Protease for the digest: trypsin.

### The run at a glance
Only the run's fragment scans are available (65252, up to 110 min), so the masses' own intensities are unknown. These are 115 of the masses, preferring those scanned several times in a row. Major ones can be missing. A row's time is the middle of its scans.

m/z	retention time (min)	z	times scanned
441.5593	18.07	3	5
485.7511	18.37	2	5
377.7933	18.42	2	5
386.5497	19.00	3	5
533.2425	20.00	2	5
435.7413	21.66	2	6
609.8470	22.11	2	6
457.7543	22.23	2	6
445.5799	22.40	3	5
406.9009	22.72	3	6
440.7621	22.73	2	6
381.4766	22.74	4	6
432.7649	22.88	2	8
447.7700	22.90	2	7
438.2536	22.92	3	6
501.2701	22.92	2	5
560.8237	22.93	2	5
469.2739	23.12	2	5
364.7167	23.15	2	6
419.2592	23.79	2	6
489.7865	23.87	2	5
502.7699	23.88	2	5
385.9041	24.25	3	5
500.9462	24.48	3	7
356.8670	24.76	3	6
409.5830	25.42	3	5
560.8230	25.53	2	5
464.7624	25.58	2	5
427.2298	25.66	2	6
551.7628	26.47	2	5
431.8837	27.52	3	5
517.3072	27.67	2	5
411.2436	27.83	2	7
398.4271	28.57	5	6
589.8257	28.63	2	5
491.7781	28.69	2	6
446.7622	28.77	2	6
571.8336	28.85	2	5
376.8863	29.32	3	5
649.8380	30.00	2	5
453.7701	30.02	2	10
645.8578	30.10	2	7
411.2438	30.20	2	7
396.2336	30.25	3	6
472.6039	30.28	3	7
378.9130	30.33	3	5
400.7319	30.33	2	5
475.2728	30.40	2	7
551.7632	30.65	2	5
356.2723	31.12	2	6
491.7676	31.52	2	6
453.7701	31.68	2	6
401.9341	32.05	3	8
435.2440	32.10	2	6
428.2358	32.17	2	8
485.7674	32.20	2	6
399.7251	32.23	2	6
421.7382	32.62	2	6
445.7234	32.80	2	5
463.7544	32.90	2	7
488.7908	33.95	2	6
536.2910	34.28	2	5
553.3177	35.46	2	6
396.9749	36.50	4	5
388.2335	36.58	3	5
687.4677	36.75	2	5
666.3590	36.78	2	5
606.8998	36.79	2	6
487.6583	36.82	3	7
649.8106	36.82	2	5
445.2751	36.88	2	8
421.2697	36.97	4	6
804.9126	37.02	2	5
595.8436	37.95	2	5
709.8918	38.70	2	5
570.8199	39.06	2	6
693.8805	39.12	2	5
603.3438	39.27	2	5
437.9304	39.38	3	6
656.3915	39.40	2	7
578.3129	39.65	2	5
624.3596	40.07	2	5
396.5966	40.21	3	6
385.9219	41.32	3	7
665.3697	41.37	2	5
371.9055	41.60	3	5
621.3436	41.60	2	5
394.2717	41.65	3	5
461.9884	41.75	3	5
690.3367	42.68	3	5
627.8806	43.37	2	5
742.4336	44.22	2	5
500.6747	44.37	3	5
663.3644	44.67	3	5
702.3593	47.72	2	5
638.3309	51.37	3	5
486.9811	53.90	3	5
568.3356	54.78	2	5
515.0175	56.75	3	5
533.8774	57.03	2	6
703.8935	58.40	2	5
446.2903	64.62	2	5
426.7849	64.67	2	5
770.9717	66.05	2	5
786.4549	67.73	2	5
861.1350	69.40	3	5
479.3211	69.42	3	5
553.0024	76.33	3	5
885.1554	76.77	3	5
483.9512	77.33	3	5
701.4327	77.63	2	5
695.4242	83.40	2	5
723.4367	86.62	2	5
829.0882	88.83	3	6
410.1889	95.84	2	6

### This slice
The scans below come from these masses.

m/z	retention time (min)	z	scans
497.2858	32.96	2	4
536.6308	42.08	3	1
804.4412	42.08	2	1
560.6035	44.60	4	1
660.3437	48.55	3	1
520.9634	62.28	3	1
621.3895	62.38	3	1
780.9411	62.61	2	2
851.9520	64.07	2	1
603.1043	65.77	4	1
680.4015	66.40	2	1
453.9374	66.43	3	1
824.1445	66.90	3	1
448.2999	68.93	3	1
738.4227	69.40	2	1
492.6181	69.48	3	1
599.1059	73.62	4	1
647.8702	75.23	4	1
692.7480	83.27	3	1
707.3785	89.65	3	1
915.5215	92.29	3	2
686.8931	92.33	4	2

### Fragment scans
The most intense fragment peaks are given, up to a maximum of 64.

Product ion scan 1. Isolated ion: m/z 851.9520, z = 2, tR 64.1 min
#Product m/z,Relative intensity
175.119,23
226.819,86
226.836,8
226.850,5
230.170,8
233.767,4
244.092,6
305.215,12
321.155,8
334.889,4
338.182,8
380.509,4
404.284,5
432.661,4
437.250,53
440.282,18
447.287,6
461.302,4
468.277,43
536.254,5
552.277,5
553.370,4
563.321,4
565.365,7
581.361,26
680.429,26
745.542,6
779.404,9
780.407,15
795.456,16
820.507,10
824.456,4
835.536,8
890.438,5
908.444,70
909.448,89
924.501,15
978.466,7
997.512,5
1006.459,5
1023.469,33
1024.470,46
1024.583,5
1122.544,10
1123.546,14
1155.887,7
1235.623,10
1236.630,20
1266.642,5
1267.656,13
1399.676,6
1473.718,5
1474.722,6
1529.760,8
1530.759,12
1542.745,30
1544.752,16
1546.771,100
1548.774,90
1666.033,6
Peptide: (+304.21)-YIVN(+0.98)EVQDVYR
Match probability: 0.99
Ions assigned: 175.119 y1, 338.182 y2, 437.250 y3, 552.277 y4, 779.404 y6, 908.444 y7, 1023.469 y8, 1122.544 y9, 1235.623 y10, 468.277 b1, 581.361 b2, 680.429 b3, 795.456 b4, 924.501 b5, 1266.642 b8, 321.155 y2-NH3, 890.438 y7-H2O, 440.282 a1, 553.370 a2, 305.215 intact tag

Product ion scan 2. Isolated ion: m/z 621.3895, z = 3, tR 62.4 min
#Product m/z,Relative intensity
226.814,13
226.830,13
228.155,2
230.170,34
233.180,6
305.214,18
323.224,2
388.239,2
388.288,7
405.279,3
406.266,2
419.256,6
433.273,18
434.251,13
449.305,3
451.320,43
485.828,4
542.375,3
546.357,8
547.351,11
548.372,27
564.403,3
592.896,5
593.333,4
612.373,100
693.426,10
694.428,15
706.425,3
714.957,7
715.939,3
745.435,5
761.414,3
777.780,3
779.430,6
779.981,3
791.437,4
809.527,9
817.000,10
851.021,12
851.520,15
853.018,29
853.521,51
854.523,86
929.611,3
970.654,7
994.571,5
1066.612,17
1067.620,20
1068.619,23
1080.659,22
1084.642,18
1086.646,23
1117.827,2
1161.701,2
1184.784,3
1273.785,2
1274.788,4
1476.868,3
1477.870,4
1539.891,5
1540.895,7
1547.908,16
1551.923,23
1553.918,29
Peptide: (+304.21)-ELMTISK(+304.21)K(+304.21)
Match probability: 0.90
Ions assigned: 451.320 y1, 970.654 y3, 485.828 y3++, 542.375 y4++, 1184.784 y5, 592.896 y5++, 714.957 y7++, 434.251 b1, 779.430 b4, 706.425 b7++, 761.414 b4-H2O, 406.266 a1, 305.214 intact tag

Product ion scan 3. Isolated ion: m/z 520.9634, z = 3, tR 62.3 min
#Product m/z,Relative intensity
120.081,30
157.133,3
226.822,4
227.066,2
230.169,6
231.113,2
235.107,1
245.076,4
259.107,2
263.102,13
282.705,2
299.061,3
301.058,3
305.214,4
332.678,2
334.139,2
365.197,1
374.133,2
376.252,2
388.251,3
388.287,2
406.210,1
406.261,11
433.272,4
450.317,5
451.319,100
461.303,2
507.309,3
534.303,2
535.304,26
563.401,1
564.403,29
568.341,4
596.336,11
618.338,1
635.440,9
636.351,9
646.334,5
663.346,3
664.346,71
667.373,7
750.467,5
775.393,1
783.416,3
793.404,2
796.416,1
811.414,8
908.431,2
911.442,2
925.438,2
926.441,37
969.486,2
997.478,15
Peptide: (+304.21)-TEEFDAIK(+304.21)
Match probability: 0.99
Ions assigned: 451.319 y1, 564.403 y2, 282.705 y2++, 635.440 y3, 750.467 y4, 406.261 b1, 535.304 b2, 664.346 b3, 811.414 b4, 926.441 b5, 997.478 b6, 646.334 b3-H2O, 793.404 b4-H2O, 908.431 b5-H2O, 507.309 a2, 636.351 a3, 783.416 a4, 969.486 a6, 235.107 int(FD-CO), 263.102 int(FD), 334.139 int(FDA), 120.081 imm F, 305.214 intact tag

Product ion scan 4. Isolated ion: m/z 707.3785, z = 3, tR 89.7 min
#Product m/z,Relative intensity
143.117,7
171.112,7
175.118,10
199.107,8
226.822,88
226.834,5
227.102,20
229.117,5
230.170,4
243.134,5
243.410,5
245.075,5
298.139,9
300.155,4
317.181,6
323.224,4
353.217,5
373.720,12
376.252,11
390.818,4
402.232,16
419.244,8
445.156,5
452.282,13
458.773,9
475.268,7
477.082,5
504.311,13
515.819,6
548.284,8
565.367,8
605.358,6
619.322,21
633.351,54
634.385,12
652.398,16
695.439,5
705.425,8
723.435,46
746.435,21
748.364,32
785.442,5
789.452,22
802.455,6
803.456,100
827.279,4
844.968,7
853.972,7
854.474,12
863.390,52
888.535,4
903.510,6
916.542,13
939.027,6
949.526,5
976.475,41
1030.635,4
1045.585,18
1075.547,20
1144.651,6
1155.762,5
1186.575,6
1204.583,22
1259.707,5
Peptide: (+304.21)-AQELGIEVIDEAEMLR
Match probability: 0.99
Ions assigned: 175.118 y1, 419.244 y3, 548.284 y4, 619.322 y5, 748.364 y6, 863.390 y7, 976.475 y8, 1075.547 y9, 1204.583 y10, 376.252 b1, 504.311 b2, 633.351 b3, 746.435 b4, 803.456 b5, 916.542 b6, 1045.585 b7, 1144.651 b8, 1186.575 y10-H2O, 785.442 b5-H2O, 605.358 a3, 143.117 int(LG-CO), 171.112 int(LG), 229.117 int(EV), 243.134 int(EL), 245.075 int(DE), 300.155 int(ELG), 445.156 int(DEAE)

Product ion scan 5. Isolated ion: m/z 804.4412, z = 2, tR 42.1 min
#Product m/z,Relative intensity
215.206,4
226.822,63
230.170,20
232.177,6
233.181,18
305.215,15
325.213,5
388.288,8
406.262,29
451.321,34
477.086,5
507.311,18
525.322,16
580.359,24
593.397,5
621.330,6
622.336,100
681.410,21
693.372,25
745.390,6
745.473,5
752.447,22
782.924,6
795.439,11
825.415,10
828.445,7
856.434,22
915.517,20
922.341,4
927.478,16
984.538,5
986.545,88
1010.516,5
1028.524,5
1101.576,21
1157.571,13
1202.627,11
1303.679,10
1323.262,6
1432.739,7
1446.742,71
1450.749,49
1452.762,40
Peptide: (+304.21)-TTN(+0.98)AYATEK(+304.21)
Match probability: 0.99
Ions assigned: 451.321 y1, 580.359 y2, 681.410 y3, 752.447 y4, 915.517 y5, 986.545 y6, 1101.576 y7, 1202.627 y8, 406.262 b1, 507.311 b2, 622.336 b3, 693.372 b4, 856.434 b5, 927.478 b6, 1028.524 b7, 1157.571 b8, 1010.516 b7-H2O, 828.445 a5, 795.439 p-H2O++, 305.215 intact tag

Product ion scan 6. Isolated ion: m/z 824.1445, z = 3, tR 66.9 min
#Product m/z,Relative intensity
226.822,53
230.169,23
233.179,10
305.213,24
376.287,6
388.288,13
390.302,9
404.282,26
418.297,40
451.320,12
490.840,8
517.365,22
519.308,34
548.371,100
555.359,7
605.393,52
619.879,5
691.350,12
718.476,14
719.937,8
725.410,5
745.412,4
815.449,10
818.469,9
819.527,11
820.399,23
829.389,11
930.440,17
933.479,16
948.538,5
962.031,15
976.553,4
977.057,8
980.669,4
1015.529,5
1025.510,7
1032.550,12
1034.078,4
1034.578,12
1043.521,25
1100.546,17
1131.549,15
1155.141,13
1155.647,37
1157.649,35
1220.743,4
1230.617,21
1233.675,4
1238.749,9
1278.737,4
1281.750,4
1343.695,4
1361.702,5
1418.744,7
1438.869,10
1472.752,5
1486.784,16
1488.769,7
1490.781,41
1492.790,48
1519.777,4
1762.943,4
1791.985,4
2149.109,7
Peptide: (+304.21)-VN(+0.98)GDEIVSIEEK(+304.21)PK(+304.21)
Match probability: 0.99
Ions assigned: 451.320 y1, 548.371 y2, 980.669 y3, 490.840 y3++, 555.359 y4++, 1238.749 y5, 619.879 y5++, 1438.869 y7, 719.937 y7++, 976.553 y12++, 1034.078 y13++, 404.282 b1, 519.308 b2, 691.350 b4, 820.399 b5, 933.479 b6, 1032.550 b7, 1361.702 b10, 962.031 b12++, 1220.743 y5-H2O, 1015.529 b7-NH3, 1343.695 b10-H2O, 1472.752 b11-H2O, 376.287 a1, 818.469 p-NH3+++, 305.213 intact tag, 977.057 y12++ isotope

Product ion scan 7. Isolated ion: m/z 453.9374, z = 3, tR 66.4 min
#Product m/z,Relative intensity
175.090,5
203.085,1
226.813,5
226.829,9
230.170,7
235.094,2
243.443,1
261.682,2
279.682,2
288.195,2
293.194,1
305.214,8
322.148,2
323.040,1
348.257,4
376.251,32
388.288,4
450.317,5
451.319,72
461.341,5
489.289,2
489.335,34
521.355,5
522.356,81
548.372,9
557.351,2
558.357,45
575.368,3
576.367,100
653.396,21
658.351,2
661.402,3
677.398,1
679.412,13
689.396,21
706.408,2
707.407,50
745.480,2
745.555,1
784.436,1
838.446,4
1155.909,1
Peptide: (+304.21)-ALSMMAK(+304.21)
Match probability: 0.98
Ions assigned: 451.319 y1, 522.356 y2, 261.682 y2++, 653.396 y3, 784.436 y4, 376.251 b1, 489.335 b2, 576.367 b3, 707.407 b4, 838.446 b5, 558.357 b3-H2O, 689.396 b4-H2O, 348.257 a1, 461.341 a2, 548.372 a3, 679.412 a4, 175.090 int(MA-CO), 203.085 int(MA), 305.214 intact tag

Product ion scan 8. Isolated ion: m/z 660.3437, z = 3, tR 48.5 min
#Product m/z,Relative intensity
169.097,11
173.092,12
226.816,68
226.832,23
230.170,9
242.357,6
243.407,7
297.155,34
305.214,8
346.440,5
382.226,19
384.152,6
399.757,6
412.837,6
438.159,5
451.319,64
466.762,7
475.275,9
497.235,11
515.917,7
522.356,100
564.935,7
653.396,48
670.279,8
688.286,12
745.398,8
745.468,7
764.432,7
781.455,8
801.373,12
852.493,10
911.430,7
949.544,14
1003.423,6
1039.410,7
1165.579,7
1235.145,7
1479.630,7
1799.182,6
Peptide: TADQGTNIQTPAQMAK(+304.21)
Match probability: 0.99
Ions assigned: 451.319 y1, 522.356 y2, 653.396 y3, 781.455 y4, 852.493 y5, 949.544 y6, 475.275 y6++, 173.092 b2, 688.286 b7, 801.373 b8, 764.432 y4-NH3, 466.762 y6-NH3++, 745.398 y11-NH3++, 670.279 b7-H2O, 169.097 int(PA), 297.155 int(PAQ), 305.214 intact tag

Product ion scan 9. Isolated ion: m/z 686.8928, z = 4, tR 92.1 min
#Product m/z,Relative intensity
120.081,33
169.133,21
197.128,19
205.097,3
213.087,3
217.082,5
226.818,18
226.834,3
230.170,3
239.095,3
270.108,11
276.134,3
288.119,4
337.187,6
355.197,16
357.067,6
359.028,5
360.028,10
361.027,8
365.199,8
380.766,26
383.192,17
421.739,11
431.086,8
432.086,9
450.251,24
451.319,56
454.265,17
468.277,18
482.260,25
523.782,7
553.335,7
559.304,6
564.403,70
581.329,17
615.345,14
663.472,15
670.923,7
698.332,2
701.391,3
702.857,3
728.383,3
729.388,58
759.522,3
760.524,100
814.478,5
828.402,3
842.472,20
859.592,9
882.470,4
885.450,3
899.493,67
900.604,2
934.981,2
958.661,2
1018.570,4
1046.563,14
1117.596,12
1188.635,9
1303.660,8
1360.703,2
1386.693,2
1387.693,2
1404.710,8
Peptide: (+304.21)-YFNLGFAADTPN(+0.98)GLVVPVIK(+304.21)
Match probability: 0.90
Ions assigned: 451.319 y1, 564.403 y2, 663.472 y3, 760.524 y4, 380.766 y4++, 859.592 y5, 958.661 y6, 670.923 y10++, 814.478 y13++, 468.277 b1, 615.345 b2, 729.388 b3, 842.472 b4, 899.493 b5, 1046.563 b6, 1117.596 b7, 1188.635 b8, 1303.660 b9, 1404.710 b10, 882.470 b5-NH3, 1386.693 b10-H2O, 1387.693 b10-NH3, 701.391 a3, 1018.570 a6, 169.133 int(VP-CO), 197.128 int(VP), 205.097 int(GF), 213.087 int(PN(+0.98)), 217.082 int(DT), 270.108 int(PN(+0.98)G), 276.134 int(GFA), 288.119 int(ADT), 383.192 int(PN(+0.98)GL), 482.260 int(PN(+0.98)GLV), 581.329 int(PN(+0.98)GLVV), 120.081 imm F

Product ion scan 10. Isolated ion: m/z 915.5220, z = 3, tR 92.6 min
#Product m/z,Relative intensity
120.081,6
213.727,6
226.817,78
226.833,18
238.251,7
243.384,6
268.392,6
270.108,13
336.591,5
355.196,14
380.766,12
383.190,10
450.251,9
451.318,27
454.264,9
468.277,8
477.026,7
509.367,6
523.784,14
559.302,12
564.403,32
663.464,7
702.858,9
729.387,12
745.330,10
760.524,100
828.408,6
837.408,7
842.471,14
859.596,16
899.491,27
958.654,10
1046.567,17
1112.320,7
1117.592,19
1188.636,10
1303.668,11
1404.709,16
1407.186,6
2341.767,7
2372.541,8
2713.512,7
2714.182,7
Same neutral mass as scan 9, at another charge. Recurring here: scan 9's b9, b10, y1, y2, y4, y4++, y5 and y6.
Peptide: (+304.21)-YFNLGFAADTPN(+0.98)GLVVPVIK(+304.21)
Match probability: 0.90
Ions assigned: 451.318 y1, 564.403 y2, 760.524 y4, 380.766 y4++, 859.596 y5, 958.654 y6, 468.277 b1, 729.387 b3, 842.471 b4, 899.491 b5, 1046.567 b6, 1117.592 b7, 1188.636 b8, 1303.668 b9, 1404.709 b10, 270.108 int(PN(+0.98)G), 383.190 int(PN(+0.98)GL), 120.081 imm F

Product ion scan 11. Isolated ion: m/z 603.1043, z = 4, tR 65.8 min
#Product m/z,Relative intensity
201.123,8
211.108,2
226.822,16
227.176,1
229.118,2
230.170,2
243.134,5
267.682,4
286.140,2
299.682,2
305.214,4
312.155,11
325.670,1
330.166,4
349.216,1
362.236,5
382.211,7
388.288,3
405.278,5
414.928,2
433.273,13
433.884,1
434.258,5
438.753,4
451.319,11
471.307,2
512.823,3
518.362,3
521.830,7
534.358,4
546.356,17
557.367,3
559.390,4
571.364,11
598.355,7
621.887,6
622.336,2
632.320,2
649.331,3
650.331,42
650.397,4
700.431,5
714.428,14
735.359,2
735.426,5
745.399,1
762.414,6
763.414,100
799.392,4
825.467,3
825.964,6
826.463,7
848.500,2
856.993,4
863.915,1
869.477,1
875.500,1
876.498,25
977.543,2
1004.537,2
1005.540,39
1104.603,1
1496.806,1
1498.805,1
Peptide: (+304.21)-GK(+304.21)FTVTGQLGDVM(+15.99)K(+304.21)
Match probability: 0.99
Ions assigned: 451.319 y1, 598.355 y2, 299.682 y2++, 349.216 y3++, 869.477 y5, 362.236 b1, 471.307 b3++, 521.830 b4++, 571.364 b5++, 621.887 b6++, 650.397 b7++, 714.428 b8++, 856.993 b11++, 534.358 y2-CH4SO, 267.682 y2-CH4SO++, 512.823 b4-H2O++, 305.214 intact tag

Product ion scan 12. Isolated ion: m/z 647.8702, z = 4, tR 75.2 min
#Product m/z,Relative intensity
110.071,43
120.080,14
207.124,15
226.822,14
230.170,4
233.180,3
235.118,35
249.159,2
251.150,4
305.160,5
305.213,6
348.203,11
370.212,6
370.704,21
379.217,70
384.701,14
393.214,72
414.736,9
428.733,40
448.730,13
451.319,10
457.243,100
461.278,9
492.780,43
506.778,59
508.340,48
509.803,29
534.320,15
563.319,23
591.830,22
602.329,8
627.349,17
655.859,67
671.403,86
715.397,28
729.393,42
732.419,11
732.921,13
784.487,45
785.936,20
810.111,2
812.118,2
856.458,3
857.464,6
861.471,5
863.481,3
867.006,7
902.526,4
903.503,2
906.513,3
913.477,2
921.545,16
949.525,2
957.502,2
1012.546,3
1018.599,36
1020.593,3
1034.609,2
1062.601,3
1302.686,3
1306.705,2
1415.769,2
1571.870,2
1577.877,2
Peptide: (+304.21)-TQNHAGVIGAGFLPHLYGK(+304.21)
Match probability: 0.99
Ions assigned: 451.319 y1, 508.340 y2, 671.403 y3, 784.487 y4, 921.545 y5, 461.278 y5++, 1018.599 y6, 509.803 y6++, 732.419 y11++, 867.006 y14++, 902.526 y15++, 534.320 b2, 393.214 b4++, 856.458 b5, 428.733 b5++, 913.477 b6, 457.243 b6++, 1012.546 b7, 506.778 b7++, 563.319 b8++, 591.830 b9++, 627.349 b10++, 655.859 b11++, 729.393 b12++, 785.936 b13++, 602.329 b15+++, 384.701 b4-NH3++, 448.730 b6-NH3++, 207.124 int(PH-CO), 235.118 int(PH), 251.150 int(HL), 348.203 int(LPH), 110.071 imm H, 120.080 imm F, 305.213 intact tag, 732.921 y11++ isotope

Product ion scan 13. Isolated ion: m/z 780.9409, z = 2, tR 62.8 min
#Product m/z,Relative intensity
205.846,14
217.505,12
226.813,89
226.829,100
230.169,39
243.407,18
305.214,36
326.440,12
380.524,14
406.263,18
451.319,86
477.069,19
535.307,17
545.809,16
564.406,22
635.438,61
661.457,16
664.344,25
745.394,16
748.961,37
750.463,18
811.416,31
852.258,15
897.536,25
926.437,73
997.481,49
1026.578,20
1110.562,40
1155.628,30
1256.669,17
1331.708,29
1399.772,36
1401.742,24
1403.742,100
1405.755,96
Same neutral mass as scan 3, at another charge and at about the same time. Shared peaks include that scan's b3, b4, b5, b6, y1, y2, y3 and y4.
Peptide: (+304.21)-TEEFDAIK(+304.21)
Match probability: 0.99
Ions assigned: 451.319 y1, 564.406 y2, 635.438 y3, 750.463 y4, 897.536 y5, 1026.578 y6, 1155.628 y7, 406.263 b1, 535.307 b2, 664.344 b3, 811.416 b4, 926.437 b5, 997.481 b6, 1110.562 b7, 305.214 intact tag

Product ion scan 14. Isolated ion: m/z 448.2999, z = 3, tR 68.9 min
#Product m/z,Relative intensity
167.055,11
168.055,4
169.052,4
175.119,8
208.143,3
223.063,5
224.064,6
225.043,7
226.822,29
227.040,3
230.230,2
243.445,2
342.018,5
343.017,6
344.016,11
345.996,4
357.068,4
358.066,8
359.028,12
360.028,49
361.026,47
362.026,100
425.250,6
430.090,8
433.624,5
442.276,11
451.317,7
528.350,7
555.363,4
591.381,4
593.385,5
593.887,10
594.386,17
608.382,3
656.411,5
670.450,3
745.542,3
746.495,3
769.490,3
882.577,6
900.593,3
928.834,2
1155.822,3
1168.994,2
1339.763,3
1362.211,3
Peptide: (+304.21)-RILTIPGLR
Match probability: 0.45
Competing matches: (+304.21)-RILTLPGLR, 0.45
Ions assigned, taking the likeliest candidate: 175.119 y1, 442.276 y4, 555.363 y5, 656.411 y6, 769.490 y7, 882.577 y8, 451.317 b5++, 528.350 b7++, 425.250 y4-NH3, 670.450 b3-NH3

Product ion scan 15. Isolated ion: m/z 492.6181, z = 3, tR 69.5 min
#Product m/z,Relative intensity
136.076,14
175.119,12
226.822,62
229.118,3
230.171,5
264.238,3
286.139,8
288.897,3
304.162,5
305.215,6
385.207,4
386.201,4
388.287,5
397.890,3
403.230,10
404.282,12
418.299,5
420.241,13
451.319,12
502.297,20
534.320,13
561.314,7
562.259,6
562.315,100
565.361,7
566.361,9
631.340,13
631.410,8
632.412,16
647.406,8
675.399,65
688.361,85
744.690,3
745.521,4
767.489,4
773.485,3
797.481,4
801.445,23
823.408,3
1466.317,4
Peptide: (+304.21)-DAALIGEVVER
Match probability: 0.99
Ions assigned: 175.119 y1, 304.162 y2, 403.230 y3, 502.297 y4, 631.340 y5, 688.361 y6, 801.445 y7, 420.241 b1, 562.315 b3, 675.399 b4, 386.201 y3-NH3, 534.320 a3, 647.406 a4, 229.118 int(EV), 286.139 int(GEV), 385.207 int(GEVV), 305.215 intact tag

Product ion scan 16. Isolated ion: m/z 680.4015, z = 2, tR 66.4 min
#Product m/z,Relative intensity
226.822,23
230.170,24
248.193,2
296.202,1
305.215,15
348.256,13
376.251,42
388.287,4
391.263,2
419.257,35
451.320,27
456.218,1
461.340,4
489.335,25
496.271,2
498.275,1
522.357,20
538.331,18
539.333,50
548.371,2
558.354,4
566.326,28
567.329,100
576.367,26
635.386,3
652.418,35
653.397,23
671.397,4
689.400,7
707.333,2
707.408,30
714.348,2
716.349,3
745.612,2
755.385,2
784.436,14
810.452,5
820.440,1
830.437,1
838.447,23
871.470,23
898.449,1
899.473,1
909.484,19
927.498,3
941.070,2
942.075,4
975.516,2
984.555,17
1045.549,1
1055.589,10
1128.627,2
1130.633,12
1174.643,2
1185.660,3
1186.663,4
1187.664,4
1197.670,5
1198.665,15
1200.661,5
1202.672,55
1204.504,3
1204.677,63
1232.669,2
The same neutral mass as scan 7, in a different charge state and at about the same time. Shared peaks include that scan's b2, b3, b4, b5, y1, y2, y3 and y4.
Peptide: (+304.21)-ALSMMAK(+304.21)
Match probability: 0.99
Ions assigned: 451.320 y1, 522.357 y2, 653.397 y3, 784.436 y4, 871.470 y5, 984.555 y6, 376.251 b1, 489.335 b2, 576.367 b3, 707.408 b4, 838.447 b5, 909.484 b6, 635.386 y3-H2O, 558.354 b3-H2O, 689.400 b4-H2O, 820.440 b5-H2O, 348.256 a1, 461.340 a2, 548.371 a3, 810.452 a5, 671.397 p-H2O++, 305.215 intact tag

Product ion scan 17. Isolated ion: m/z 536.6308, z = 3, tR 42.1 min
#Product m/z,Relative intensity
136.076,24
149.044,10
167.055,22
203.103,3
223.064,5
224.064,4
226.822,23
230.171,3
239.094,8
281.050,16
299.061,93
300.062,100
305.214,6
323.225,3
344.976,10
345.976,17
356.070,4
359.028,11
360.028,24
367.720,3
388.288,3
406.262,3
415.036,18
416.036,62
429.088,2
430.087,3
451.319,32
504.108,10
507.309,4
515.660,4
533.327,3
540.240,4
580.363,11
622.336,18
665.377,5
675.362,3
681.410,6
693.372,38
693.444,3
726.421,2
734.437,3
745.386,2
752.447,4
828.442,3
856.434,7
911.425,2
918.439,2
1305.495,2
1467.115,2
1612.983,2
Same neutral mass as scan 5, at another charge and at about the same time. The peaks in common include scan 5's b2, b3, b4, b5, y1, y2, y3 and y4.
Peptide: (+304.21)-TTN(+0.98)AYATEK(+304.21)
Match probability: 0.99
Ions assigned: 451.319 y1, 580.363 y2, 681.410 y3, 752.447 y4, 406.262 b1, 507.309 b2, 622.336 b3, 693.372 b4, 856.434 b5, 734.437 y4-H2O, 367.720 y4-H2O++, 675.362 b4-H2O, 665.377 a4, 828.442 a5, 136.076 imm Y, 305.214 intact tag

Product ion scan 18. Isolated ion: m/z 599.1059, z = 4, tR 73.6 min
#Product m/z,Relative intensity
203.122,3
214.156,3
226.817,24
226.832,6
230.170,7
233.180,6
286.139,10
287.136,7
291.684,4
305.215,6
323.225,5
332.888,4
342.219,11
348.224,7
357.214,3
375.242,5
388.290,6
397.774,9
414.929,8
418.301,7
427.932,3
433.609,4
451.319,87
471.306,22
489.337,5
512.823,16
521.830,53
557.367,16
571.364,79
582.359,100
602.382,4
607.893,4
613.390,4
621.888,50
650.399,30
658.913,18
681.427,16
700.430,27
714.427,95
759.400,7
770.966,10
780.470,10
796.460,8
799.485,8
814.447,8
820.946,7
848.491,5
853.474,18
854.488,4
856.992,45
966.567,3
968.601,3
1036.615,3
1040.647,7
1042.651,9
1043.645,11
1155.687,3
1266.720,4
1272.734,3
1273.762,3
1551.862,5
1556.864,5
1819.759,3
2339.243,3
Against scan 11, the neutral mass is about 15.99 Da lighter. The peaks in common include scan 11's b3++, b4++, b5++, b6++, b7++, b8++, b11++ and y1. Moved by the same mass, divided by the ion's charge: scan 11's y2 to 582.359, y2++ to 291.684, y5 to 853.474.
Peptide: (+304.21)-GK(+304.21)FTVTGQLGDVMK(+304.21)
Match probability: 0.99
Ions assigned: 451.319 y1, 582.359 y2, 291.684 y2++, 681.427 y3, 796.460 y4, 853.474 y5, 966.567 y6, 397.774 b2++, 471.306 b3++, 1042.651 b4, 521.830 b4++, 571.364 b5++, 621.888 b6++, 650.399 b7++, 714.427 b8++, 770.966 b9++, 799.485 b10++, 856.992 b11++, 512.823 b4-H2O++, 286.139 int(LGD), 287.136 int(TGQ), 305.215 intact tag, 1043.645 b4 isotope

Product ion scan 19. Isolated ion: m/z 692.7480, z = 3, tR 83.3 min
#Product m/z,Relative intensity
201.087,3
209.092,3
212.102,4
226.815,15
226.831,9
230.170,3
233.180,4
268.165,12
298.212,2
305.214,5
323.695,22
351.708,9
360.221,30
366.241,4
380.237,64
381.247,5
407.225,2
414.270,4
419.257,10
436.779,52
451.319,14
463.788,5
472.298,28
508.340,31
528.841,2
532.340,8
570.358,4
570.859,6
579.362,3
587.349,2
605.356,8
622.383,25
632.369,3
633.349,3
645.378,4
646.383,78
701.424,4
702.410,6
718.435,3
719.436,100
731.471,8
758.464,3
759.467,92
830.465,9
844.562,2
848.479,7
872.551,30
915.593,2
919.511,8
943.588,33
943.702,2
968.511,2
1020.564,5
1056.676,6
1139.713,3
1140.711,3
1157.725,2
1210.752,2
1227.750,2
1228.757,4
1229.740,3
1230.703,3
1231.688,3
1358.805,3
Peptide: (+304.21)-NLNILALTAEPNGK(+304.21)
Match probability: 0.99
Ions assigned: 451.319 y1, 508.340 y2, 622.383 y3, 719.436 y4, 360.221 y4++, 848.479 y5, 919.511 y6, 1020.564 y7, 419.257 b1, 532.340 b2, 646.383 b3, 759.467 b4, 872.551 b5, 943.588 b6, 1056.676 b7, 1157.725 b8, 1228.757 b9, 605.356 y3-NH3, 701.424 y4-H2O, 702.410 y4-NH3, 351.708 y4-NH3++, 830.465 y5-H2O, 1139.713 b8-H2O, 1210.752 b9-H2O, 731.471 a4, 915.593 a6, 201.087 int(AE), 212.102 int(PN), 298.212 int(ILA), 305.214 intact tag, 1140.711 b8-H2O isotope

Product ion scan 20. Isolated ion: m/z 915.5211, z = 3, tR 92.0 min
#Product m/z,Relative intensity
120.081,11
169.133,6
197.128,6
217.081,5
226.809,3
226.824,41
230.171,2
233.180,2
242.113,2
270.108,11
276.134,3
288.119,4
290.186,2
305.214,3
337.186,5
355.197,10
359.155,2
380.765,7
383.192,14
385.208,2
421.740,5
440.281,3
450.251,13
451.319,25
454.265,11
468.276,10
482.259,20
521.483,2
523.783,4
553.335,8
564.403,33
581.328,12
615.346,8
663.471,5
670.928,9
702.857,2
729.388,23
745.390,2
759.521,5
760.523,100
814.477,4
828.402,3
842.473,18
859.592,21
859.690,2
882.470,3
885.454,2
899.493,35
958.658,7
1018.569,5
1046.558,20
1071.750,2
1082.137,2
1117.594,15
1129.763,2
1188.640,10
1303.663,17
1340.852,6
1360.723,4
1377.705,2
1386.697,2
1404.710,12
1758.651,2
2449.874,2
Same neutral mass as scan 9, in a different charge state and at about the same time. The peaks in common include that scan's y2, y3, y4, y4++, y5, y6, y10++ and y13++.
Peptide: (+304.21)-YFNLGFAADTPN(+0.98)GLVVPVIK(+304.21)
Match probability: 0.90
Ions assigned: 451.319 y1, 564.403 y2, 663.471 y3, 760.523 y4, 380.765 y4++, 859.592 y5, 958.658 y6, 1071.750 y7, 1340.852 y10, 670.928 y10++, 814.477 y13++, 468.276 b1, 615.346 b2, 729.388 b3, 842.473 b4, 899.493 b5, 1046.558 b6, 1117.594 b7, 1188.640 b8, 1303.663 b9, 1404.710 b10, 882.470 b5-NH3, 1386.697 b10-H2O, 440.281 a1, 1018.569 a6, 169.133 int(VP-CO), 197.128 int(VP), 217.081 int(DT), 270.108 int(PN(+0.98)G), 276.134 int(GFA), 288.119 int(ADT), 359.155 int(AADT), 383.192 int(PN(+0.98)GL), 385.208 int(N(+0.98)GLV), 482.259 int(PN(+0.98)GLV), 581.328 int(PN(+0.98)GLVV), 120.081 imm F, 305.214 intact tag

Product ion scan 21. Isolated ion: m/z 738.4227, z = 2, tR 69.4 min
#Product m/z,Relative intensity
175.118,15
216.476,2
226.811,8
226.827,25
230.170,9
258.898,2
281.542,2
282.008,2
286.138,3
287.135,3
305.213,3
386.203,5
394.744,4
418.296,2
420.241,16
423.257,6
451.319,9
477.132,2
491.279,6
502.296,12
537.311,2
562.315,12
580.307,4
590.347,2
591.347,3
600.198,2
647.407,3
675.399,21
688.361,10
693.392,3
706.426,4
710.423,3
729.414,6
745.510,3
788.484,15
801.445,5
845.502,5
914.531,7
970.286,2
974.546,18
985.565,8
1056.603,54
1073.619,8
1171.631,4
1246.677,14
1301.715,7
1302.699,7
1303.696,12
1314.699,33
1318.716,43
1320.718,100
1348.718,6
Same neutral mass as scan 15, in a different charge state and at about the same time. Recurring here: that scan's b1, b3, b4, y1, y4, y6 and y7.
Peptide: (+304.21)-DAALIGEVVER
Match probability: 0.99
Ions assigned: 175.118 y1, 502.296 y4, 688.361 y6, 801.445 y7, 914.531 y8, 985.565 y9, 1056.603 y10, 420.241 b1, 491.279 b2, 562.315 b3, 675.399 b4, 788.484 b5, 845.502 b6, 974.546 b7, 1073.619 b8, 1301.715 b10, 287.135 y2-NH3, 386.203 y3-NH3, 647.407 a4, 729.414 p-H2O++, 286.138 int(GEV), 305.213 intact tag

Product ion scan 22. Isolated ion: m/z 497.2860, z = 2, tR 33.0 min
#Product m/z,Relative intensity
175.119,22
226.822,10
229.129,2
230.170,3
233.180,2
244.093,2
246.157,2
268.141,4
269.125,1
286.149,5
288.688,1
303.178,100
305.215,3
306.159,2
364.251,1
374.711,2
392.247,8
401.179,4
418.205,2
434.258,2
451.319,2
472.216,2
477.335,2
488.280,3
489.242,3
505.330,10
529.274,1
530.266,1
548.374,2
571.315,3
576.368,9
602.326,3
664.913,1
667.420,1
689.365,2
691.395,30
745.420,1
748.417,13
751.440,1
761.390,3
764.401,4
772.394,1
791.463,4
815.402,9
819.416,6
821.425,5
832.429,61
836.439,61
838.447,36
Peptide: (+304.21)-SLADGAR
Match probability: 0.99
Ions assigned: 175.119 y1, 246.157 y2, 303.178 y3, 418.205 y4, 489.242 y5, 602.326 y6, 392.247 b1, 505.330 b2, 576.368 b3, 691.395 b4, 748.417 b5, 229.129 y2-NH3, 286.149 y3-NH3, 401.179 y4-NH3, 472.216 y5-NH3, 364.251 a1, 477.335 a2, 548.374 a3, 488.280 p-H2O++, 244.093 int(ADG), 305.215 intact tag

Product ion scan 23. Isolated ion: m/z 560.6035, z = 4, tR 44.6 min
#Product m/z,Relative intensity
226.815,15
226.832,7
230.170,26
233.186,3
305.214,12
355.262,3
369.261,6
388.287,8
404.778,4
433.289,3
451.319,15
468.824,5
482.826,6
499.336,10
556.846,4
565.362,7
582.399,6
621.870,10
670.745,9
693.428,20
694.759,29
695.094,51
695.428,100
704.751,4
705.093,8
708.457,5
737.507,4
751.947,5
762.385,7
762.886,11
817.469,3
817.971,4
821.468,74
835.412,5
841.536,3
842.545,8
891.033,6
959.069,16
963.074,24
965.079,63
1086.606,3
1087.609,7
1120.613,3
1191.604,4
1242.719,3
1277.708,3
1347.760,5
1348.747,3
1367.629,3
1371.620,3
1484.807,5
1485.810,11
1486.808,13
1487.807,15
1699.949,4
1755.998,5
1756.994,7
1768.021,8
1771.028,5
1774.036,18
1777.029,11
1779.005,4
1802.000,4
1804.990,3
Peptide: (+304.21)-K(+304.21)AGVYDK(+304.21)NK(+304.21)
Match probability: 0.90
Ions assigned: 451.319 y1, 565.362 y2, 499.336 y3++, 556.846 y4++, 751.947 y8++, 737.507 b1, 369.261 b1++, 404.778 b2++, 433.289 b3++, 482.826 b4++, 1242.719 b6, 621.870 b6++, 305.214 intact tag

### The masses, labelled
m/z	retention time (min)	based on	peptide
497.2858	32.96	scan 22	(+304.21)-SLADGAR
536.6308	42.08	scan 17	(+304.21)-TTN(+0.98)AYATEK(+304.21)
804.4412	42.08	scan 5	(+304.21)-TTN(+0.98)AYATEK(+304.21)
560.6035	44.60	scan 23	(+304.21)-K(+304.21)AGVYDK(+304.21)NK(+304.21)
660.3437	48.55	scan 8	TADQGTNIQTPAQMAK(+304.21)
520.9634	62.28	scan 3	(+304.21)-TEEFDAIK(+304.21)
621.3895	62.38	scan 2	(+304.21)-ELMTISK(+304.21)K(+304.21)
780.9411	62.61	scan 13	(+304.21)-TEEFDAIK(+304.21)
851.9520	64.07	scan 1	(+304.21)-YIVN(+0.98)EVQDVYR
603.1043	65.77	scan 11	(+304.21)-GK(+304.21)FTVTGQLGDVM(+15.99)K(+304.21)
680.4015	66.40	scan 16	(+304.21)-ALSMMAK(+304.21)
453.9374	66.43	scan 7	(+304.21)-ALSMMAK(+304.21)
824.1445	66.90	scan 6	(+304.21)-VN(+0.98)GDEIVSIEEK(+304.21)PK(+304.21)
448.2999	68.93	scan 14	(+304.21)-RILTIPGLR (I or L uncertain)
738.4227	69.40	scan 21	(+304.21)-DAALIGEVVER
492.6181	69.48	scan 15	(+304.21)-DAALIGEVVER
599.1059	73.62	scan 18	(+304.21)-GK(+304.21)FTVTGQLGDVMK(+304.21)
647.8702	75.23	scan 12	(+304.21)-TQNHAGVIGAGFLPHLYGK(+304.21)
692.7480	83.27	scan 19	(+304.21)-NLNILALTAEPNGK(+304.21)
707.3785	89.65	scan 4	(+304.21)-AQELGIEVIDEAEMLR
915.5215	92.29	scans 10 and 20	(+304.21)-YFNLGFAADTPN(+0.98)GLVVPVIK(+304.21)
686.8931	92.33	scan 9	(+304.21)-YFNLGFAADTPN(+0.98)GLVVPVIK(+304.21)